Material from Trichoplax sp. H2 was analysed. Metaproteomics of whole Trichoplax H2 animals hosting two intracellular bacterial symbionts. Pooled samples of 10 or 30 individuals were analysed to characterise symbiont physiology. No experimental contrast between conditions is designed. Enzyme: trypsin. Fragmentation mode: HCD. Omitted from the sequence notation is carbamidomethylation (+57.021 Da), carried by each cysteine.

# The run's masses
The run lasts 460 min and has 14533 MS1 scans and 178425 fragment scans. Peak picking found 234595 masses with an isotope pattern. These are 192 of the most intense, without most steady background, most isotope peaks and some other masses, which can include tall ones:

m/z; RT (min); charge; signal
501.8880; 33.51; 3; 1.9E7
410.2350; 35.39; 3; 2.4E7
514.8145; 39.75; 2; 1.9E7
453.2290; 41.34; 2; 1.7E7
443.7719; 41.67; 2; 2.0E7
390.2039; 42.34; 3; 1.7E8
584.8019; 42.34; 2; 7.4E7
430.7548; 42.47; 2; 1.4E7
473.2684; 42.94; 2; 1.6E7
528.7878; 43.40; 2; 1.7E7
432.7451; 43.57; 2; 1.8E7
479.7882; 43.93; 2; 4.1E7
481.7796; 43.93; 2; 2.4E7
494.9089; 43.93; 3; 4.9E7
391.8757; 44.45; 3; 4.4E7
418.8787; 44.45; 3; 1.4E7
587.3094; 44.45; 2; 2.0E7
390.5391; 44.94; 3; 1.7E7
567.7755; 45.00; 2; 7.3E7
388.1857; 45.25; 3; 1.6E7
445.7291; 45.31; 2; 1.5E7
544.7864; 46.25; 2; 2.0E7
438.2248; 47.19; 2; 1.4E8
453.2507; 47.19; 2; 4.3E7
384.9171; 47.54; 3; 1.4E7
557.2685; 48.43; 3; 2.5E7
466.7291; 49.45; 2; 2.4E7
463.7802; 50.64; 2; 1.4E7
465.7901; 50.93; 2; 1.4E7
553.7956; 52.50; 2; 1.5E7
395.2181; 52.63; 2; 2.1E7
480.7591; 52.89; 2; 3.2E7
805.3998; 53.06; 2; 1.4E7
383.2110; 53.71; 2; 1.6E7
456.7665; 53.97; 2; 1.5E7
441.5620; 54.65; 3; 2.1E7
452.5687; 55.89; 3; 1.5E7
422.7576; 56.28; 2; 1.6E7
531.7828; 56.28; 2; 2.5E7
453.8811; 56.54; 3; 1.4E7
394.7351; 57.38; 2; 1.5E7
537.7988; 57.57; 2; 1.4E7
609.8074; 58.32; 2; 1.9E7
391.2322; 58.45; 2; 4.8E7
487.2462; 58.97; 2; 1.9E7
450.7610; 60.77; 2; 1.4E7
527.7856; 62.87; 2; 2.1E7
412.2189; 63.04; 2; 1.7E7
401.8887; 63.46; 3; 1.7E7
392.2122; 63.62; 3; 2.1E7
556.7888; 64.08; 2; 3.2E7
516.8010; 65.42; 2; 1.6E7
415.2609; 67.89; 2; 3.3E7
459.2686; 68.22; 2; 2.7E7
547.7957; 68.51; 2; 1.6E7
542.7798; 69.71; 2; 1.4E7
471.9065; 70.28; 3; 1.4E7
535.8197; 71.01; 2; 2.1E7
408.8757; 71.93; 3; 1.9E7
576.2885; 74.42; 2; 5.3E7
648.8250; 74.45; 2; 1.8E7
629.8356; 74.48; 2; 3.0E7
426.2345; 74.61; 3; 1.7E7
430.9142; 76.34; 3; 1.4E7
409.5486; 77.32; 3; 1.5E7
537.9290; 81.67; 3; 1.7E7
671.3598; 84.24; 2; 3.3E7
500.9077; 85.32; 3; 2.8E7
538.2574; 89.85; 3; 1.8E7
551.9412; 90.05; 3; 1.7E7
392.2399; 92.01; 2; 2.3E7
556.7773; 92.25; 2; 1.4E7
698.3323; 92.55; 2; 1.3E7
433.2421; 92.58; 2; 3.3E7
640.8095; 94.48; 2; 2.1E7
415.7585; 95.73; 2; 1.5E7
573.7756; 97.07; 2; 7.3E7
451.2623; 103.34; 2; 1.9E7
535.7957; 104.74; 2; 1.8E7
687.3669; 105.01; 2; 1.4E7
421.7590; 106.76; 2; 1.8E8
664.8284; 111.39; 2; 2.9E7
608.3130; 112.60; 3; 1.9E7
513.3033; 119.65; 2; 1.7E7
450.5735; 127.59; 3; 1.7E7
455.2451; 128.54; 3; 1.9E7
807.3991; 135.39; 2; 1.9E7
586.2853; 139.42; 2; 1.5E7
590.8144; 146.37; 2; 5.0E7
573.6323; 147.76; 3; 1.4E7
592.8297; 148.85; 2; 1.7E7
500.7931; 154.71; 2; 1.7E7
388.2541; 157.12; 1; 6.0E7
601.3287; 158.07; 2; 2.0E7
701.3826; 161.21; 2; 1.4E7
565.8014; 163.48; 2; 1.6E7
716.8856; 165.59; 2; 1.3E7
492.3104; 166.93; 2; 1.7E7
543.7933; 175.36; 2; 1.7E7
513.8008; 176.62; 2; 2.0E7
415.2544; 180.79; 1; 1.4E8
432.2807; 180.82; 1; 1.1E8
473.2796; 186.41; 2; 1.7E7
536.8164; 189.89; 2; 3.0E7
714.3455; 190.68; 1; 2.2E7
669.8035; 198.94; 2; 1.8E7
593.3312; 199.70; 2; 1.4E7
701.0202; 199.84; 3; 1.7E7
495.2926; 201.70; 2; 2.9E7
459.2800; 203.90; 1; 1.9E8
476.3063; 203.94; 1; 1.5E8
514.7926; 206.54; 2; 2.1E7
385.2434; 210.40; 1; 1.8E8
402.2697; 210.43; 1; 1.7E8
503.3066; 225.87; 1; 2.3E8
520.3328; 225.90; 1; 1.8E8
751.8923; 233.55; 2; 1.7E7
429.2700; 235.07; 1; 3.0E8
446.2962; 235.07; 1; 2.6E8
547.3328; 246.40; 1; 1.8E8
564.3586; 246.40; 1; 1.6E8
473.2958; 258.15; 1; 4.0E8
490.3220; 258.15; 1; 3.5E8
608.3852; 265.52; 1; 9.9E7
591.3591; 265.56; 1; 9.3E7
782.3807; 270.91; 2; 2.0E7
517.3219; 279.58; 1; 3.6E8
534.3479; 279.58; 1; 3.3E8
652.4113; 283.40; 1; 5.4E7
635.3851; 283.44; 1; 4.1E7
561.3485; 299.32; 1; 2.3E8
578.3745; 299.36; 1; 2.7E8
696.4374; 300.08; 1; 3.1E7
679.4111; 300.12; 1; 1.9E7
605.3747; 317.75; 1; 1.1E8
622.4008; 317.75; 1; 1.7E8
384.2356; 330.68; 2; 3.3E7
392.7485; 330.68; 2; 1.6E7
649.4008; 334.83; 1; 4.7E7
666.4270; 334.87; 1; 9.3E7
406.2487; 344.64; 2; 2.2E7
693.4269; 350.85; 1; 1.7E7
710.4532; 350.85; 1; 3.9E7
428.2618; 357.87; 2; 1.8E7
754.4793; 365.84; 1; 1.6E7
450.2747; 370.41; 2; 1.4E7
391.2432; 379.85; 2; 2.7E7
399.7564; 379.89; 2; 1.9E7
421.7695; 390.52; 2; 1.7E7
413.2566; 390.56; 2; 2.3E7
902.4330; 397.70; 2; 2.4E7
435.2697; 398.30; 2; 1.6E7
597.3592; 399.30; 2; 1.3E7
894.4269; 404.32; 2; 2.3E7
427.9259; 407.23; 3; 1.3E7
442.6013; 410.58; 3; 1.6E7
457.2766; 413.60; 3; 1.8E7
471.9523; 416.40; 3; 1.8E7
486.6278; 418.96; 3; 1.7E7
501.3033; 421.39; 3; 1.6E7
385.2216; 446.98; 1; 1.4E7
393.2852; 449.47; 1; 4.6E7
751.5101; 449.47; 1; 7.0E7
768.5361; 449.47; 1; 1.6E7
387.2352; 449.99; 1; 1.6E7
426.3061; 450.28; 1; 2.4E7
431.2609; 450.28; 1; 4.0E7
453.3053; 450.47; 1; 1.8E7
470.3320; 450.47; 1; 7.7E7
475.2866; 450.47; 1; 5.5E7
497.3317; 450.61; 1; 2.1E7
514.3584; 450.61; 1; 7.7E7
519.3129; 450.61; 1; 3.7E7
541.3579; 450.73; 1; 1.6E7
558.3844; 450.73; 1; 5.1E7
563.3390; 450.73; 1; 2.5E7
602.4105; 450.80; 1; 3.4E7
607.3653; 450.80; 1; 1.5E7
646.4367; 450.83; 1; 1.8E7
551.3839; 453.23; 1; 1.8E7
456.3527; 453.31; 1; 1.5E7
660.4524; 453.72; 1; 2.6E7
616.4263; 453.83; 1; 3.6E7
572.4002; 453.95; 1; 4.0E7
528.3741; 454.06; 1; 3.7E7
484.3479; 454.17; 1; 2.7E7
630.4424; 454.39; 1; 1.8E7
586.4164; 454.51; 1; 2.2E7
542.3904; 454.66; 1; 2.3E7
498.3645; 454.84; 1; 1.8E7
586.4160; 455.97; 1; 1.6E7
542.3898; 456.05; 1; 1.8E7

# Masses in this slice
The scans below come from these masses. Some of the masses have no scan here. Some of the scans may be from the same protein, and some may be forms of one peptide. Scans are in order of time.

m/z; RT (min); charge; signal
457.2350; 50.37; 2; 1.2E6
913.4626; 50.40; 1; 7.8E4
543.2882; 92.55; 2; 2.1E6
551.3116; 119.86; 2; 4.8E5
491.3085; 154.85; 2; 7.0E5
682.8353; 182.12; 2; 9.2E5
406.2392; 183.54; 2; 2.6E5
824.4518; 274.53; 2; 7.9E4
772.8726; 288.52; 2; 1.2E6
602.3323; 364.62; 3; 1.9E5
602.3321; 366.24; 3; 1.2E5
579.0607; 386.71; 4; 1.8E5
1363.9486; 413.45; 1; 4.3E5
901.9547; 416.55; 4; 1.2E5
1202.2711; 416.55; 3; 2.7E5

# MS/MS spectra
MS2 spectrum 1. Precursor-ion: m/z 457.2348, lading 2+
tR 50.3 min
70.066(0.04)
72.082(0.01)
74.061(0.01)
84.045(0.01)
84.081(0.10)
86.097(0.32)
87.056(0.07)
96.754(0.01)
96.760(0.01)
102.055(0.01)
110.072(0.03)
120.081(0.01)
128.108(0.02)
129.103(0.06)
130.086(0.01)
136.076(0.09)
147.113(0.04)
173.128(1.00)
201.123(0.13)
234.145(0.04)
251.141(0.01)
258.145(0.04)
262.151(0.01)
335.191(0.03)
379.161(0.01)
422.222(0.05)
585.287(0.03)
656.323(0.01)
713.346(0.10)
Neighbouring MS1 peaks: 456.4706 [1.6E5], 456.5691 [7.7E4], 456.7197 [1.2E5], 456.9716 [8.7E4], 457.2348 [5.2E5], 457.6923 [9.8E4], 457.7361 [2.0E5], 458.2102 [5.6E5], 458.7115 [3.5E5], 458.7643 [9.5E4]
Sequence: SLGAYSTSK
Probability: 0.99
Also possible: none found
Explained peaks: 74.061: Imm-T, 84.081: Imm-K-NH3, 86.097: Imm-L/I, 129.103: y1-H2O, 130.086: y1-NH3, 136.076: Imm-Y, 147.113: y1, 173.128: a2, 201.123: b2, 234.145: y2, 258.145: b3, 335.191: y3, 379.161: GAYS internal, 422.222: y4, 585.287: y5, 656.323: y6, 713.346: y7

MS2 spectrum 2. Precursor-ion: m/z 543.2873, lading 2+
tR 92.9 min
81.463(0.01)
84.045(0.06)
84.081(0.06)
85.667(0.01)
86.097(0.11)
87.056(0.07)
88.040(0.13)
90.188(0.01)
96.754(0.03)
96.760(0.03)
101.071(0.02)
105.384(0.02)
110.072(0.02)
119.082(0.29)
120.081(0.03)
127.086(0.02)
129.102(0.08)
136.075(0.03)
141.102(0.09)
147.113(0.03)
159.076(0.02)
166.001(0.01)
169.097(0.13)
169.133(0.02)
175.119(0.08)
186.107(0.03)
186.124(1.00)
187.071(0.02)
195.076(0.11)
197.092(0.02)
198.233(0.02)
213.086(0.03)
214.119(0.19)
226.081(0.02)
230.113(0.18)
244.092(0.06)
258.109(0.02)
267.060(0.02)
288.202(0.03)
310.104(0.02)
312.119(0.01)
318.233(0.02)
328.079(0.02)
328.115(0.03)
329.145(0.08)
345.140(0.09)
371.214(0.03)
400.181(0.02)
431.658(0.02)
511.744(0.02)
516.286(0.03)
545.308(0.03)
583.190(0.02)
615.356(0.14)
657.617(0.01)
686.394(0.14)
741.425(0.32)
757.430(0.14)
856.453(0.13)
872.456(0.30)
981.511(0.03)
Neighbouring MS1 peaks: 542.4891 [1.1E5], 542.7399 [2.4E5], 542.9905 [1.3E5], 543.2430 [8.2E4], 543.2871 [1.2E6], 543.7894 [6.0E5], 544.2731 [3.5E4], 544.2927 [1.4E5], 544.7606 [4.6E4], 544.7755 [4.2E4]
Sequence: NVDAAVNNLR
Probability: 0.99
Also possible: none found
Explained peaks: 86.097: Imm-L/I, 87.056: a1, 88.040: Imm-D, 159.076: DA-CO internal, 175.119: y1, 186.124: a2, 187.071: DA internal, 197.092: b2-NH3, 214.119: b2, 258.109: DAA internal, 288.202: y2, 312.119: b3-NH3, 329.145: b3, 400.181: b4, 516.286: y4, 615.356: y5, 686.394: y6, 757.430: y7, 872.456: y8

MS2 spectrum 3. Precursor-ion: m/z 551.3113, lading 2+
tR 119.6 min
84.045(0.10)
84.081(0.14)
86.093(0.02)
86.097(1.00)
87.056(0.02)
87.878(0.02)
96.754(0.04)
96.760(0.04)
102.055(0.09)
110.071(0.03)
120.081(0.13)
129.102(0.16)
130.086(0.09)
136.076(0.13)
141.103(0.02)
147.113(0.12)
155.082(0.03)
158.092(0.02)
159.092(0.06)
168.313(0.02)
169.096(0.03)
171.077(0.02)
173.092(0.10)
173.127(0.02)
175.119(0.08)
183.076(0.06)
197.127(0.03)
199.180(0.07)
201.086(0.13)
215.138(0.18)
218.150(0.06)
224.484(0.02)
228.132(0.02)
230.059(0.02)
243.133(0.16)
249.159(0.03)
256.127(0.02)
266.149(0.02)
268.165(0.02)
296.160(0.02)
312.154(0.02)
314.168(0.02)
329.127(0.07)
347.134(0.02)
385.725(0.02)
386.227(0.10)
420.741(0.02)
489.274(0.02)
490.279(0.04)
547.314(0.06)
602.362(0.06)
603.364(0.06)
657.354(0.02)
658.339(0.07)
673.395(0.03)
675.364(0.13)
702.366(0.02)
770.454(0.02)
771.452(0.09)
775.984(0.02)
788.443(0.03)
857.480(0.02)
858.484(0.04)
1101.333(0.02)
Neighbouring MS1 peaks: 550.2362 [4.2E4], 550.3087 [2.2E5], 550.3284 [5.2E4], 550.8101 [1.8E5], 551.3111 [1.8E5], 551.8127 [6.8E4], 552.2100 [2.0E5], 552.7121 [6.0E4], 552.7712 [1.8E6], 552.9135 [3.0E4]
Sequence: EALIQETVAK
Probability: 0.99
Also possible: none found
Explained peaks: 84.045: Imm-E-H2O, 84.081: Imm-K-NH3, 86.097: Imm-L/I, 102.055: a1, 129.102: y1-H2O, 130.086: y1-NH3, 147.113: y1, 173.092: a2, 183.076: b2-H2O, 201.086: b2, 218.150: y2, 296.160: b3-H2O, 314.168: b3, 385.725: y7-H2O++, 547.314: y5, 657.354: y6-H2O, 658.339: y6-NH3, 675.364: y6, 788.443: y7
Likely interfering peptide: IESPALTVNR (2+), giving 175.119: y1, 243.133: b2, 489.274: y4, 602.362: y5, 673.395: y6, 770.454: y7, 857.480: y8

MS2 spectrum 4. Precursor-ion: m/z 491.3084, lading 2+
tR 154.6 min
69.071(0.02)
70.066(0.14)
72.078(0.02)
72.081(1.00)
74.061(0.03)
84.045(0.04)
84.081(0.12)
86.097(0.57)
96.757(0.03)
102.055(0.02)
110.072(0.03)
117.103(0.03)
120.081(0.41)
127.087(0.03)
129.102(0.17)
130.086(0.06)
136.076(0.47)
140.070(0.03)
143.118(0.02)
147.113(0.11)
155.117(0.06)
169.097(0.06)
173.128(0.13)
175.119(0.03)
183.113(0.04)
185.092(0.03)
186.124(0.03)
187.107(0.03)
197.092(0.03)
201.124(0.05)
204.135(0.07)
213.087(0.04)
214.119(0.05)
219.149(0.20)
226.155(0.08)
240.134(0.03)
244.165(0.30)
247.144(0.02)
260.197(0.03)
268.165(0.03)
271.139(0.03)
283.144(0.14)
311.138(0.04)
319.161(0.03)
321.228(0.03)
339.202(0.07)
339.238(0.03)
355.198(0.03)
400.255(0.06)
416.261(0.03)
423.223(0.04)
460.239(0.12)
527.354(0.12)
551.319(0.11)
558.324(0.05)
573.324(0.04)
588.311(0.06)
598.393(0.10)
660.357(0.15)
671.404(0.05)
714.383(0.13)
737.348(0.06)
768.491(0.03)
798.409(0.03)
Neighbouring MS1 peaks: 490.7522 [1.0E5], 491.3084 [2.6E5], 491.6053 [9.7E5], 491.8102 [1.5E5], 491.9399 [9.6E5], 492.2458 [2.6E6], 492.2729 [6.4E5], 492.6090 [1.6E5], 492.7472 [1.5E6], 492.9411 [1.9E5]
Sequence: VNGLAPGLIK
Probability: 0.99
Also possible: none found
Explained peaks: 70.066: Imm-P, 72.081: Imm-V, 84.081: Imm-K-NH3, 86.097: Imm-L/I, 129.102: y1-H2O, 130.086: y1-NH3, 147.113: y1, 186.124: a2, 197.092: b2-NH3, 214.119: b2, 260.197: y2, 268.165: PGL internal, 271.139: b3, 339.202: GLAP internal, 527.354: y5, 598.393: y6, 768.491: y8
Likely interfering peptide: KPLPDYVSISEPK (3+), giving 226.155: b2, 244.165: y2, 339.238: b3, 460.239: y4, 551.319: b5, 573.324: y5, 660.357: y6, 714.383: b6

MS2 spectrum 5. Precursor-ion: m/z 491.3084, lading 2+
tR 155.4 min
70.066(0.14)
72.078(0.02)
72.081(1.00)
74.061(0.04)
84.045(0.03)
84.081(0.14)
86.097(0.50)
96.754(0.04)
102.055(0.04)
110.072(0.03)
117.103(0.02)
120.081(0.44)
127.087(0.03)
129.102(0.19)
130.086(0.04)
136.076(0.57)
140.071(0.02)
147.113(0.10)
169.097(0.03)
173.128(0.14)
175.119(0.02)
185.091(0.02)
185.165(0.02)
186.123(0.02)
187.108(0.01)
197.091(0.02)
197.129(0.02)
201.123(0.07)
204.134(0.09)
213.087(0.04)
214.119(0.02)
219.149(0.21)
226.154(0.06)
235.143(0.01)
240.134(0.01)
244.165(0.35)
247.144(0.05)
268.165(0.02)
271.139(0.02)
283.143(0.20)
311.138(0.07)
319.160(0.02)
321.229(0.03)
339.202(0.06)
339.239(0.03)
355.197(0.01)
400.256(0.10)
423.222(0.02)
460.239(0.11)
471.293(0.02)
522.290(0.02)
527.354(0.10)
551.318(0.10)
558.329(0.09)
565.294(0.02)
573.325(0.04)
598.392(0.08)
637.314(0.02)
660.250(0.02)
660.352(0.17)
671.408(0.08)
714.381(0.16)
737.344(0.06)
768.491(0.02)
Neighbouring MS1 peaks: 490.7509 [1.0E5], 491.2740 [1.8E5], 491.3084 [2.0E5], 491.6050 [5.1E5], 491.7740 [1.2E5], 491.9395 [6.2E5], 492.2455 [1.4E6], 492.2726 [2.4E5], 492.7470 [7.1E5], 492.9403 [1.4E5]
Same precursor as scan 4. Shared peaks include scan 4's b2, b3, y1, y5, y6 and y8.
Sequence: VNGLAPGLIK
Probability: 0.98
Also possible: none found
Explained peaks: 70.066: Imm-P, 72.081: Imm-V, 84.081: Imm-K-NH3, 86.097: Imm-L/I, 129.102: y1-H2O, 130.086: y1-NH3, 147.113: y1, 186.123: a2, 197.091: b2-NH3, 214.119: b2, 268.165: PGL internal, 271.139: b3, 339.202: GLAP internal, 527.354: y5, 598.392: y6, 768.491: y8
Likely interfering peptide: KPLPDYVSISEPK (3+), giving 226.154: b2, 244.165: y2, 339.239: b3, 460.239: y4, 551.318: b5, 573.325: y5, 660.352: y6, 714.381: b6

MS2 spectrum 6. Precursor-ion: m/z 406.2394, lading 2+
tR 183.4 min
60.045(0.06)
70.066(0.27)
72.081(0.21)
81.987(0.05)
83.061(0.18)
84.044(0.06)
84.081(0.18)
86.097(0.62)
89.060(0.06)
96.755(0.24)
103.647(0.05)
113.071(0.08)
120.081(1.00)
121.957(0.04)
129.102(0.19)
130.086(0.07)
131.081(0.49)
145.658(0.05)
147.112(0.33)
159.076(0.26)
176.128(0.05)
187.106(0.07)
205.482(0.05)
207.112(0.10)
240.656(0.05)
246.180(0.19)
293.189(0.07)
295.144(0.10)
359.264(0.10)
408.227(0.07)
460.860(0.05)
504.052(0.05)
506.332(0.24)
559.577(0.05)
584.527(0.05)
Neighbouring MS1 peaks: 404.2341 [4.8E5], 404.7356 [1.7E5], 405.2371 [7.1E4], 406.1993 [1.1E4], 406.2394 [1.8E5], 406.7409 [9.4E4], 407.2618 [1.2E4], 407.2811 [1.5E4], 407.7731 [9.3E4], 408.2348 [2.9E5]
Sequence: ASFFLVK
Probability: 0.99
Also possible: none found
Explained peaks: 60.045: Imm-S, 72.081: Imm-V, 84.081: Imm-K-NH3, 86.097: Imm-L/I, 120.081: Imm-F, 129.102: y1-H2O, 130.086: y1-NH3, 131.081: a2, 147.112: y1, 159.076: b2, 246.180: y2, 295.144: FF internal, 359.264: y3, 408.227: FFL internal, 506.332: y4

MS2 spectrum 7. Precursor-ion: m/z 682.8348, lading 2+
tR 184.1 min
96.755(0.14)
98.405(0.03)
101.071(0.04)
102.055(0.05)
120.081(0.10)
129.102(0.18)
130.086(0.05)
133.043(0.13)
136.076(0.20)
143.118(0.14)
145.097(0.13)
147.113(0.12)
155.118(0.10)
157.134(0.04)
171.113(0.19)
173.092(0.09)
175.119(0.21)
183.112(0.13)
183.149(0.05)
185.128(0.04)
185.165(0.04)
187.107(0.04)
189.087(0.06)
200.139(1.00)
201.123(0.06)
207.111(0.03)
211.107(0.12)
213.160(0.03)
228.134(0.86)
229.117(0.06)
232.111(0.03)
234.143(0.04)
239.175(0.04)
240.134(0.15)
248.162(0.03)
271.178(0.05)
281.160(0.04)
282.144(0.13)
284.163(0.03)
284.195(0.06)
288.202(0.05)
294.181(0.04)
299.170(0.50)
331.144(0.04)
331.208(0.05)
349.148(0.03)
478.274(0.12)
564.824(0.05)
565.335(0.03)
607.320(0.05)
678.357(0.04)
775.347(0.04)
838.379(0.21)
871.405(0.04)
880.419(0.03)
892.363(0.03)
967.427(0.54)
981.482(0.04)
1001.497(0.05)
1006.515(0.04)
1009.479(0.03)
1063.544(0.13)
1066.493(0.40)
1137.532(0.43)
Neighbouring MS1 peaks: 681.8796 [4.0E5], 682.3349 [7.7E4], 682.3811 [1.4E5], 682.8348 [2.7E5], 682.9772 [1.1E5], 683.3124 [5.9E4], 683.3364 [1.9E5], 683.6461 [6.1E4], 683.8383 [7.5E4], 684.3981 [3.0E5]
Sequence: NLAVECAEFGVR
Probability: 0.99
Also possible: none found
Explained peaks: 102.055: Imm-E, 120.081: Imm-F, 133.043: Imm-C(cam), 143.118: AV-CO internal, 157.134: LA-CO internal, 171.113: AV internal, 175.119: y1, 185.128: LA internal, 200.139: a2, 201.123: VE-CO internal, 211.107: b2-NH3, 228.134: b2, 229.117: VE internal, 271.178: a3, 281.160: b3-H2O, 282.144: b3-NH3, 284.195: LAV internal, 299.170: b3, 331.208: y3, 478.274: y4, 607.320: y5, 678.357: y6, 838.379: y7, 967.427: y8, 1066.493: y9, 1137.532: y10

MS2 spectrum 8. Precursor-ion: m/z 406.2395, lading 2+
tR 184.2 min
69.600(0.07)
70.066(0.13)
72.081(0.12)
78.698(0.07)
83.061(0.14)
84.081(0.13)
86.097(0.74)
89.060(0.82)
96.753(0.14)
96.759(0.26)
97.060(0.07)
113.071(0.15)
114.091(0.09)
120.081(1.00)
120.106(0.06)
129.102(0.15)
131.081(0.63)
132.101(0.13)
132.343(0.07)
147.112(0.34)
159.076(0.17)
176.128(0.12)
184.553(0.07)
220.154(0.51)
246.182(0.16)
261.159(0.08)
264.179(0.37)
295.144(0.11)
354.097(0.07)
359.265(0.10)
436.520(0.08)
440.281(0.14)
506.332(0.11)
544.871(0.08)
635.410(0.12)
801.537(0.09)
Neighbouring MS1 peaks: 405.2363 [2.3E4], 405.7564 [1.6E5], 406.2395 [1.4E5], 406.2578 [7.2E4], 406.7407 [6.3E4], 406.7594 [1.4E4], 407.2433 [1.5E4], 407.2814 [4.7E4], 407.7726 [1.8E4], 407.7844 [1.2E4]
Same precursor as scan 6. The peaks in common include scan 6's b2, y1, y2, y3 and y4.
Sequence: ASFFLVK
Probability: 0.98
Also possible: none found
Explained peaks: 72.081: Imm-V, 84.081: Imm-K-NH3, 86.097: Imm-L/I, 120.081: Imm-F, 129.102: y1-H2O, 131.081: a2, 147.112: y1, 159.076: b2, 246.182: y2, 261.159: FL internal, 295.144: FF internal, 359.265: y3, 506.332: y4

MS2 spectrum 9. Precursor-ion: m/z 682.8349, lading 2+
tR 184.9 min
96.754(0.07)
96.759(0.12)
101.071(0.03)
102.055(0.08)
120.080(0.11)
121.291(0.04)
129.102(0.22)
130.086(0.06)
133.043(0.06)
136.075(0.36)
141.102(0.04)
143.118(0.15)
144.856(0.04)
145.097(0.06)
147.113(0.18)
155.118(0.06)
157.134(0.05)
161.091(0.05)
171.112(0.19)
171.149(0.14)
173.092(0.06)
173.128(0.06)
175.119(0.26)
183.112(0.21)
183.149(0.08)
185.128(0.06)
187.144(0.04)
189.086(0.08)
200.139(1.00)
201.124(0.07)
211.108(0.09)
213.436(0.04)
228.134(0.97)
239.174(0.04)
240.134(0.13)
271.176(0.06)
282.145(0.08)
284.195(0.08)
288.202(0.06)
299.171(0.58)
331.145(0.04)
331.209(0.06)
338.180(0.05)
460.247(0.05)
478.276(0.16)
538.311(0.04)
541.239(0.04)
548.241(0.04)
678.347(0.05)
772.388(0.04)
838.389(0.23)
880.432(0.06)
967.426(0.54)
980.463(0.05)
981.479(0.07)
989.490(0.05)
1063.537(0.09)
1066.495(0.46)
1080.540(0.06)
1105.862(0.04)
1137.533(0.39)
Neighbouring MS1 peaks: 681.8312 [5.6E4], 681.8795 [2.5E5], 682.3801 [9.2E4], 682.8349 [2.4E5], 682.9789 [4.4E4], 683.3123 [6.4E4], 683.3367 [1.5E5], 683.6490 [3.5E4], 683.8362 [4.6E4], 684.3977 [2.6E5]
The same precursor as scan 7. The peaks in common include scan 7's b3, y1, y3, y4, y7, y8, y9 and y10.
Sequence: NLAVECAEFGVR
Probability: 0.99
Also possible: none found
Explained peaks: 102.055: Imm-E, 120.080: Imm-F, 133.043: Imm-C(cam), 143.118: AV-CO internal, 157.134: LA-CO internal, 171.112: AV internal, 175.119: y1, 185.128: LA internal, 200.139: a2, 211.108: b2-NH3, 228.134: b2, 271.176: a3, 282.145: b3-NH3, 284.195: LAV internal, 299.171: b3, 331.209: y3, 478.276: y4, 838.389: y7, 967.426: y8, 1066.495: y9, 1137.533: y10

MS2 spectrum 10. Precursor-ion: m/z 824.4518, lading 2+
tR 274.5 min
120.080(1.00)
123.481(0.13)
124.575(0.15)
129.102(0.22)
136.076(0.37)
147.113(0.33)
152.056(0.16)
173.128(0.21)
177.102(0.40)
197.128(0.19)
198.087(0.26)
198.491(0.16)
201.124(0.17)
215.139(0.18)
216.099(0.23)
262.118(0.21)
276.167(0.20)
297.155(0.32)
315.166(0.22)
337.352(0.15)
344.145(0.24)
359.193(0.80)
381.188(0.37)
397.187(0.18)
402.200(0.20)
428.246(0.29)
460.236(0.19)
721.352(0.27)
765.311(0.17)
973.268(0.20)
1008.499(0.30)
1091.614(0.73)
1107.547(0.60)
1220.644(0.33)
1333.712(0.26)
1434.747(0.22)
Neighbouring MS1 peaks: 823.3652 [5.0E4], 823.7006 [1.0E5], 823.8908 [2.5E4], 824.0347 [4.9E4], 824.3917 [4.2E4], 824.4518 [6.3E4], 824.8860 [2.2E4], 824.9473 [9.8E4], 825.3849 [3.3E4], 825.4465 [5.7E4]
Sequence: GASVILVSSIGGFTPDK
Probability: 0.99
Also possible: none found
Explained peaks: 120.080: Imm-F, 129.102: y1-H2O, 147.113: y1, 173.128: SI-CO internal, 198.087: b3-H2O, 201.124: SI internal, 216.099: b3, 262.118: GGF internal, 297.155: b4-H2O, 315.166: b4, 359.193: y3, 428.246: b5, 460.236: y4, 721.352: y7, 1008.499: y10, 1107.547: y11, 1220.644: y12, 1333.712: y13

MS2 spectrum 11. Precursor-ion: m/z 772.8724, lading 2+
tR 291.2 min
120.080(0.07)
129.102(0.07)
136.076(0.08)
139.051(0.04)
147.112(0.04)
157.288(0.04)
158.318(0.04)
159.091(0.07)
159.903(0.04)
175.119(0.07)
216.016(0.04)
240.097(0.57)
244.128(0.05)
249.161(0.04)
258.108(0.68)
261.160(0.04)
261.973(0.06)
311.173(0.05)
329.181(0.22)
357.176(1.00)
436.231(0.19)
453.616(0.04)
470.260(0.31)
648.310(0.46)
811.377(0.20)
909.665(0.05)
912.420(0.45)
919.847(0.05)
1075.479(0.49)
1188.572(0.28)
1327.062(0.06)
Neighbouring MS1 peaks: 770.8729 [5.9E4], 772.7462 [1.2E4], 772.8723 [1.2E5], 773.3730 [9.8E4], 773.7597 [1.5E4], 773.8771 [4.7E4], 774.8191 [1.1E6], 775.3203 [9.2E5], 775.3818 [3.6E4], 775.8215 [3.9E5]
Sequence: [Acetyl]-ASGVLYTYPDNFR
Probability: 0.99
Also possible: none found
Explained peaks: 120.080: Imm-F, 136.076: Imm-Y, 175.119: y1, 240.097: b3-H2O, 244.128: SGV internal, 258.108: b3, 329.181: a4, 357.176: b4, 436.231: y3, 470.260: b5, 648.310: y5, 811.377: y6, 912.420: y7, 1075.479: y8, 1188.572: y9

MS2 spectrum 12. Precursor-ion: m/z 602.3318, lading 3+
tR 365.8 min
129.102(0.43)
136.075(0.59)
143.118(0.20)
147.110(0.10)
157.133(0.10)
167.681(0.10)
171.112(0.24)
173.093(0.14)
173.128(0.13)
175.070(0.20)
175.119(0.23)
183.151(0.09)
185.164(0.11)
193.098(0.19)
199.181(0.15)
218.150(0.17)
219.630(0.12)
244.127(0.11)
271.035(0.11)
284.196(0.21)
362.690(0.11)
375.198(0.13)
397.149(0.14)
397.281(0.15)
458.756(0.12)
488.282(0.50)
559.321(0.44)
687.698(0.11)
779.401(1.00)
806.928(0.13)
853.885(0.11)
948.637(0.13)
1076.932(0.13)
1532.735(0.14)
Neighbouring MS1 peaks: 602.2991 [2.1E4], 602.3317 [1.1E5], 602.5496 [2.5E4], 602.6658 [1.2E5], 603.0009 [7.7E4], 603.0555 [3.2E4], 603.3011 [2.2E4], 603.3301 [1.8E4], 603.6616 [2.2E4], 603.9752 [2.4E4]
Sequence: VALITAATDGIGYAIAER
Probability: 0.90
Also possible: none found
Explained peaks: 136.075: Imm-Y, 143.118: a2, 171.112: b2, 173.093: TA internal, 175.119: y1, 244.127: TAA internal, 284.196: b3, 375.198: y3, 397.281: b4, 488.282: y4, 559.321: y5, 779.401: y7

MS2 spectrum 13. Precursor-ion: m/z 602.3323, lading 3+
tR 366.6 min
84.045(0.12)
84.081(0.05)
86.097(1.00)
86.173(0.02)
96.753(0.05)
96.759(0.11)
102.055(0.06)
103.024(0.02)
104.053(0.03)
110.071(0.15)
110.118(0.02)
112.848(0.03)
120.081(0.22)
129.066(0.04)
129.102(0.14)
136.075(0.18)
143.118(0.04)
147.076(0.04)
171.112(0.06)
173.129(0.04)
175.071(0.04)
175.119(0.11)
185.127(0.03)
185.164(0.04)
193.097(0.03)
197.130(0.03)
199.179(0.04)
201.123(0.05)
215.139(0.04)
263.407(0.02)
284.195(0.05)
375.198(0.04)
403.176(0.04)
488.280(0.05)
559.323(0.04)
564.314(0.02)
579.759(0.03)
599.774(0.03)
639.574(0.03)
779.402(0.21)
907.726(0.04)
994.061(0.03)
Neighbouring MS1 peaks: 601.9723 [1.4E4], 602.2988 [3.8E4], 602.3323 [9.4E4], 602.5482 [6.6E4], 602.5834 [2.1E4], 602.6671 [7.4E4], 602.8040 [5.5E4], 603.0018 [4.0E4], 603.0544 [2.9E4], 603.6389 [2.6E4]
Same precursor as scan 12. The peaks in common include scan 12's b2, b3, y1, y3, y4, y5 and y7.
Sequence: VALITAATDGIGYAIAER
Probability: 0.90
Also possible: none found
Explained peaks: 84.045: Imm-E-H2O, 86.097: Imm-L/I, 102.055: Imm-E, 136.075: Imm-Y, 143.118: a2, 171.112: b2, 175.119: y1, 185.127: AL internal, 215.139: IT internal, 284.195: b3, 375.198: y3, 488.280: y4, 559.323: y5, 779.402: y7

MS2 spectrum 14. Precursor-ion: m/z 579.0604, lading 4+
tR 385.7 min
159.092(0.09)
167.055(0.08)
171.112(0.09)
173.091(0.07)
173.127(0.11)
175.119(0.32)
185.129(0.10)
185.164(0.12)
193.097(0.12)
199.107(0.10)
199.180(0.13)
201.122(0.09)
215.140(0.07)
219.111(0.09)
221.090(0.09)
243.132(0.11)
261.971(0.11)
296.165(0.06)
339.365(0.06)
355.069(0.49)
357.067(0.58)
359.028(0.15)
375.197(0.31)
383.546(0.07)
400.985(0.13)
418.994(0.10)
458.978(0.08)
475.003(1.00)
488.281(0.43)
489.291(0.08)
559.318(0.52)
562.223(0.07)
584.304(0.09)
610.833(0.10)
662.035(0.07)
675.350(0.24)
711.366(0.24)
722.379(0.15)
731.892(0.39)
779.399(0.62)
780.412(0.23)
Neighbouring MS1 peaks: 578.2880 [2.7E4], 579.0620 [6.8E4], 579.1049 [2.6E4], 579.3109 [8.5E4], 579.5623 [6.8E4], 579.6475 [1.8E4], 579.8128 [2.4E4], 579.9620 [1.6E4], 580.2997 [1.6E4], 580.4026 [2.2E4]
Against scan 13, the neutral mass is about 508.24 Da heavier. Shared peaks include scan 13's y1, y3, y4, y5 and y7.
Sequence: HQDKVALITAATDGIGYAIAER
Probability: 0.90
Also possible: none found
Explained peaks: 175.119: y1, 375.197: y3, 383.546: b11+++, 488.281: y4, 559.318: y5, 711.366: b14++, 722.379: y6, 779.399: y7

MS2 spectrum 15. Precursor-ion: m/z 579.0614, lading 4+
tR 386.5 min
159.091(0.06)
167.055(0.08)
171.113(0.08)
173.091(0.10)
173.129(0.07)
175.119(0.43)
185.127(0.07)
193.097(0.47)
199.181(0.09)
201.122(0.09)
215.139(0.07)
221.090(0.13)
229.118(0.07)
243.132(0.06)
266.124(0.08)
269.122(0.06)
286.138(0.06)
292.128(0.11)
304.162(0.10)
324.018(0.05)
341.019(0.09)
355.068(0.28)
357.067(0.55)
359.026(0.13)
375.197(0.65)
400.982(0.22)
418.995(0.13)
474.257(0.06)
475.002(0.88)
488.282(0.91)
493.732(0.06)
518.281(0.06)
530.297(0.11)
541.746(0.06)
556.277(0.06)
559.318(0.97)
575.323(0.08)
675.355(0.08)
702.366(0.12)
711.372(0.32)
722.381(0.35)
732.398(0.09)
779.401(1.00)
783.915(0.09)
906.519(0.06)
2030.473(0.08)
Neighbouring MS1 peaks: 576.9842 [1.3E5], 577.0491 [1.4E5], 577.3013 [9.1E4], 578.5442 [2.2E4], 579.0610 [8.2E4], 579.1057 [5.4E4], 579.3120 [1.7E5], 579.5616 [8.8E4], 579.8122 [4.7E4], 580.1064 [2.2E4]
The same precursor as scan 14. Recurring here: that scan's b14++, y1, y3, y4, y5, y6 and y7.
Sequence: HQDKVALITAATDGIGYAIAER
Probability: 0.90
Also possible: none found
Explained peaks: 171.113: VA internal, 173.091: TA internal, 175.119: y1, 185.127: AL internal, 193.097: GY-CO internal, 215.139: IT internal, 221.090: GY internal, 266.124: b2, 286.138: DGI internal, 292.128: GYA internal, 304.162: y2, 375.197: y3, 488.282: y4, 530.297: b10-H2O++, 559.318: y5, 702.366: b14-H2O++, 711.372: b14++, 722.381: y6, 779.401: y7

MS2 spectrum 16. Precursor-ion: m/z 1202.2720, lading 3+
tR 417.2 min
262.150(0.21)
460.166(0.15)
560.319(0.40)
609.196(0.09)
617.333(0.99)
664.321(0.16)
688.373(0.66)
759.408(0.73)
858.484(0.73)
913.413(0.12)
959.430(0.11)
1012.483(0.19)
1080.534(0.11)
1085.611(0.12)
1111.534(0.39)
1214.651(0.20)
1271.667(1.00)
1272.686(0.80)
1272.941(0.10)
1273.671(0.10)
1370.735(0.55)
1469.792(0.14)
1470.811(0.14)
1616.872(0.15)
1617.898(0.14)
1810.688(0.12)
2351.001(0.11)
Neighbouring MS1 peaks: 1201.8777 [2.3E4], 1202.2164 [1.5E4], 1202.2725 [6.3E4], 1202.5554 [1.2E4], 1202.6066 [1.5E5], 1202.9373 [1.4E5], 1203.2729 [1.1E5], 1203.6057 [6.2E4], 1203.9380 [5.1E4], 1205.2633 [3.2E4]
Sequence: IGLPEDCGAVVSFLASDDAAFVVGENIVAAGGQLSR
Probability: 0.90
Also possible: none found
Explained peaks: 262.150: y2, 560.319: y5, 617.333: y6, 688.373: y7, 759.408: y8, 858.484: y9, 913.413: b9, 1012.483: b10, 1085.611: y11, 1111.534: b11, 1214.651: y12, 1271.667: y13, 1370.735: y14, 1469.792: y15, 1616.872: y16

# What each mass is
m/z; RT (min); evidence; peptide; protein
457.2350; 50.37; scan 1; SLGAYSTSK; Dehydrogenase/reductase SDR family member 4 (B3RV42)
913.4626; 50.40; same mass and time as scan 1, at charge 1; SLGAYSTSK; Dehydrogenase/reductase SDR family member 4 (B3RV42)
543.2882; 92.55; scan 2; NVDAAVNNLR; Dehydrogenase/reductase SDR family member 4 (B3RV42)
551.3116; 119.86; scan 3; EALIQETVAK; Dehydrogenase/reductase SDR family member 4 (B3RV42)
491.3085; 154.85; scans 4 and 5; VNGLAPGLIK; Dehydrogenase/reductase SDR family member 4 (B3RV42)
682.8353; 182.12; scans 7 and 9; NLAVECAEFGVR; Dehydrogenase/reductase SDR family member 4 (B3RV42)
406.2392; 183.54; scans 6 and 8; ASFFLVK; Dehydrogenase/reductase SDR family member 4 (B3RV42)
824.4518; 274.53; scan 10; GASVILVSSIGGFTPDK; Dehydrogenase/reductase SDR family member 4 (B3RV42)
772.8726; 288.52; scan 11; [Acetyl]-ASGVLYTYPDNFR; Elongation factor 1-gamma (B3RJK0)
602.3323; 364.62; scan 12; VALITAATDGIGYAIAER; Dehydrogenase/reductase SDR family member 4 (B3RV42)
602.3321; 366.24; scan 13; VALITAATDGIGYAIAER; Dehydrogenase/reductase SDR family member 4 (B3RV42)
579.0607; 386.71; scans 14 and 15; HQDKVALITAATDGIGYAIAER; Dehydrogenase/reductase SDR family member 4 (B3RV42)
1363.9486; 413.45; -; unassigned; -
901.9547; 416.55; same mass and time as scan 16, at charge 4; IGLPEDCGAVVSFLASDDAAFVVGENIVAAGGQLSR; Dehydrogenase/reductase SDR family member 4 (B3RV42)
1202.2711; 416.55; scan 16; IGLPEDCGAVVSFLASDDAAFVVGENIVAAGGQLSR; Dehydrogenase/reductase SDR family member 4 (B3RV42)

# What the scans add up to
- Scans 1, 2, 3, 4, 5, 6, 7, 8, 9, 10, 12, 13, 14, 15 and 16: 10 peptides of Dehydrogenase/reductase SDR family member 4 (TRIADDRAFT_37528, B3RV42, Trichoplax adhaerens). These scans cover residues 6-27, 44-53, 73-82, 121-127, 138-163, 172-193 and 218-253 of its 254 residues.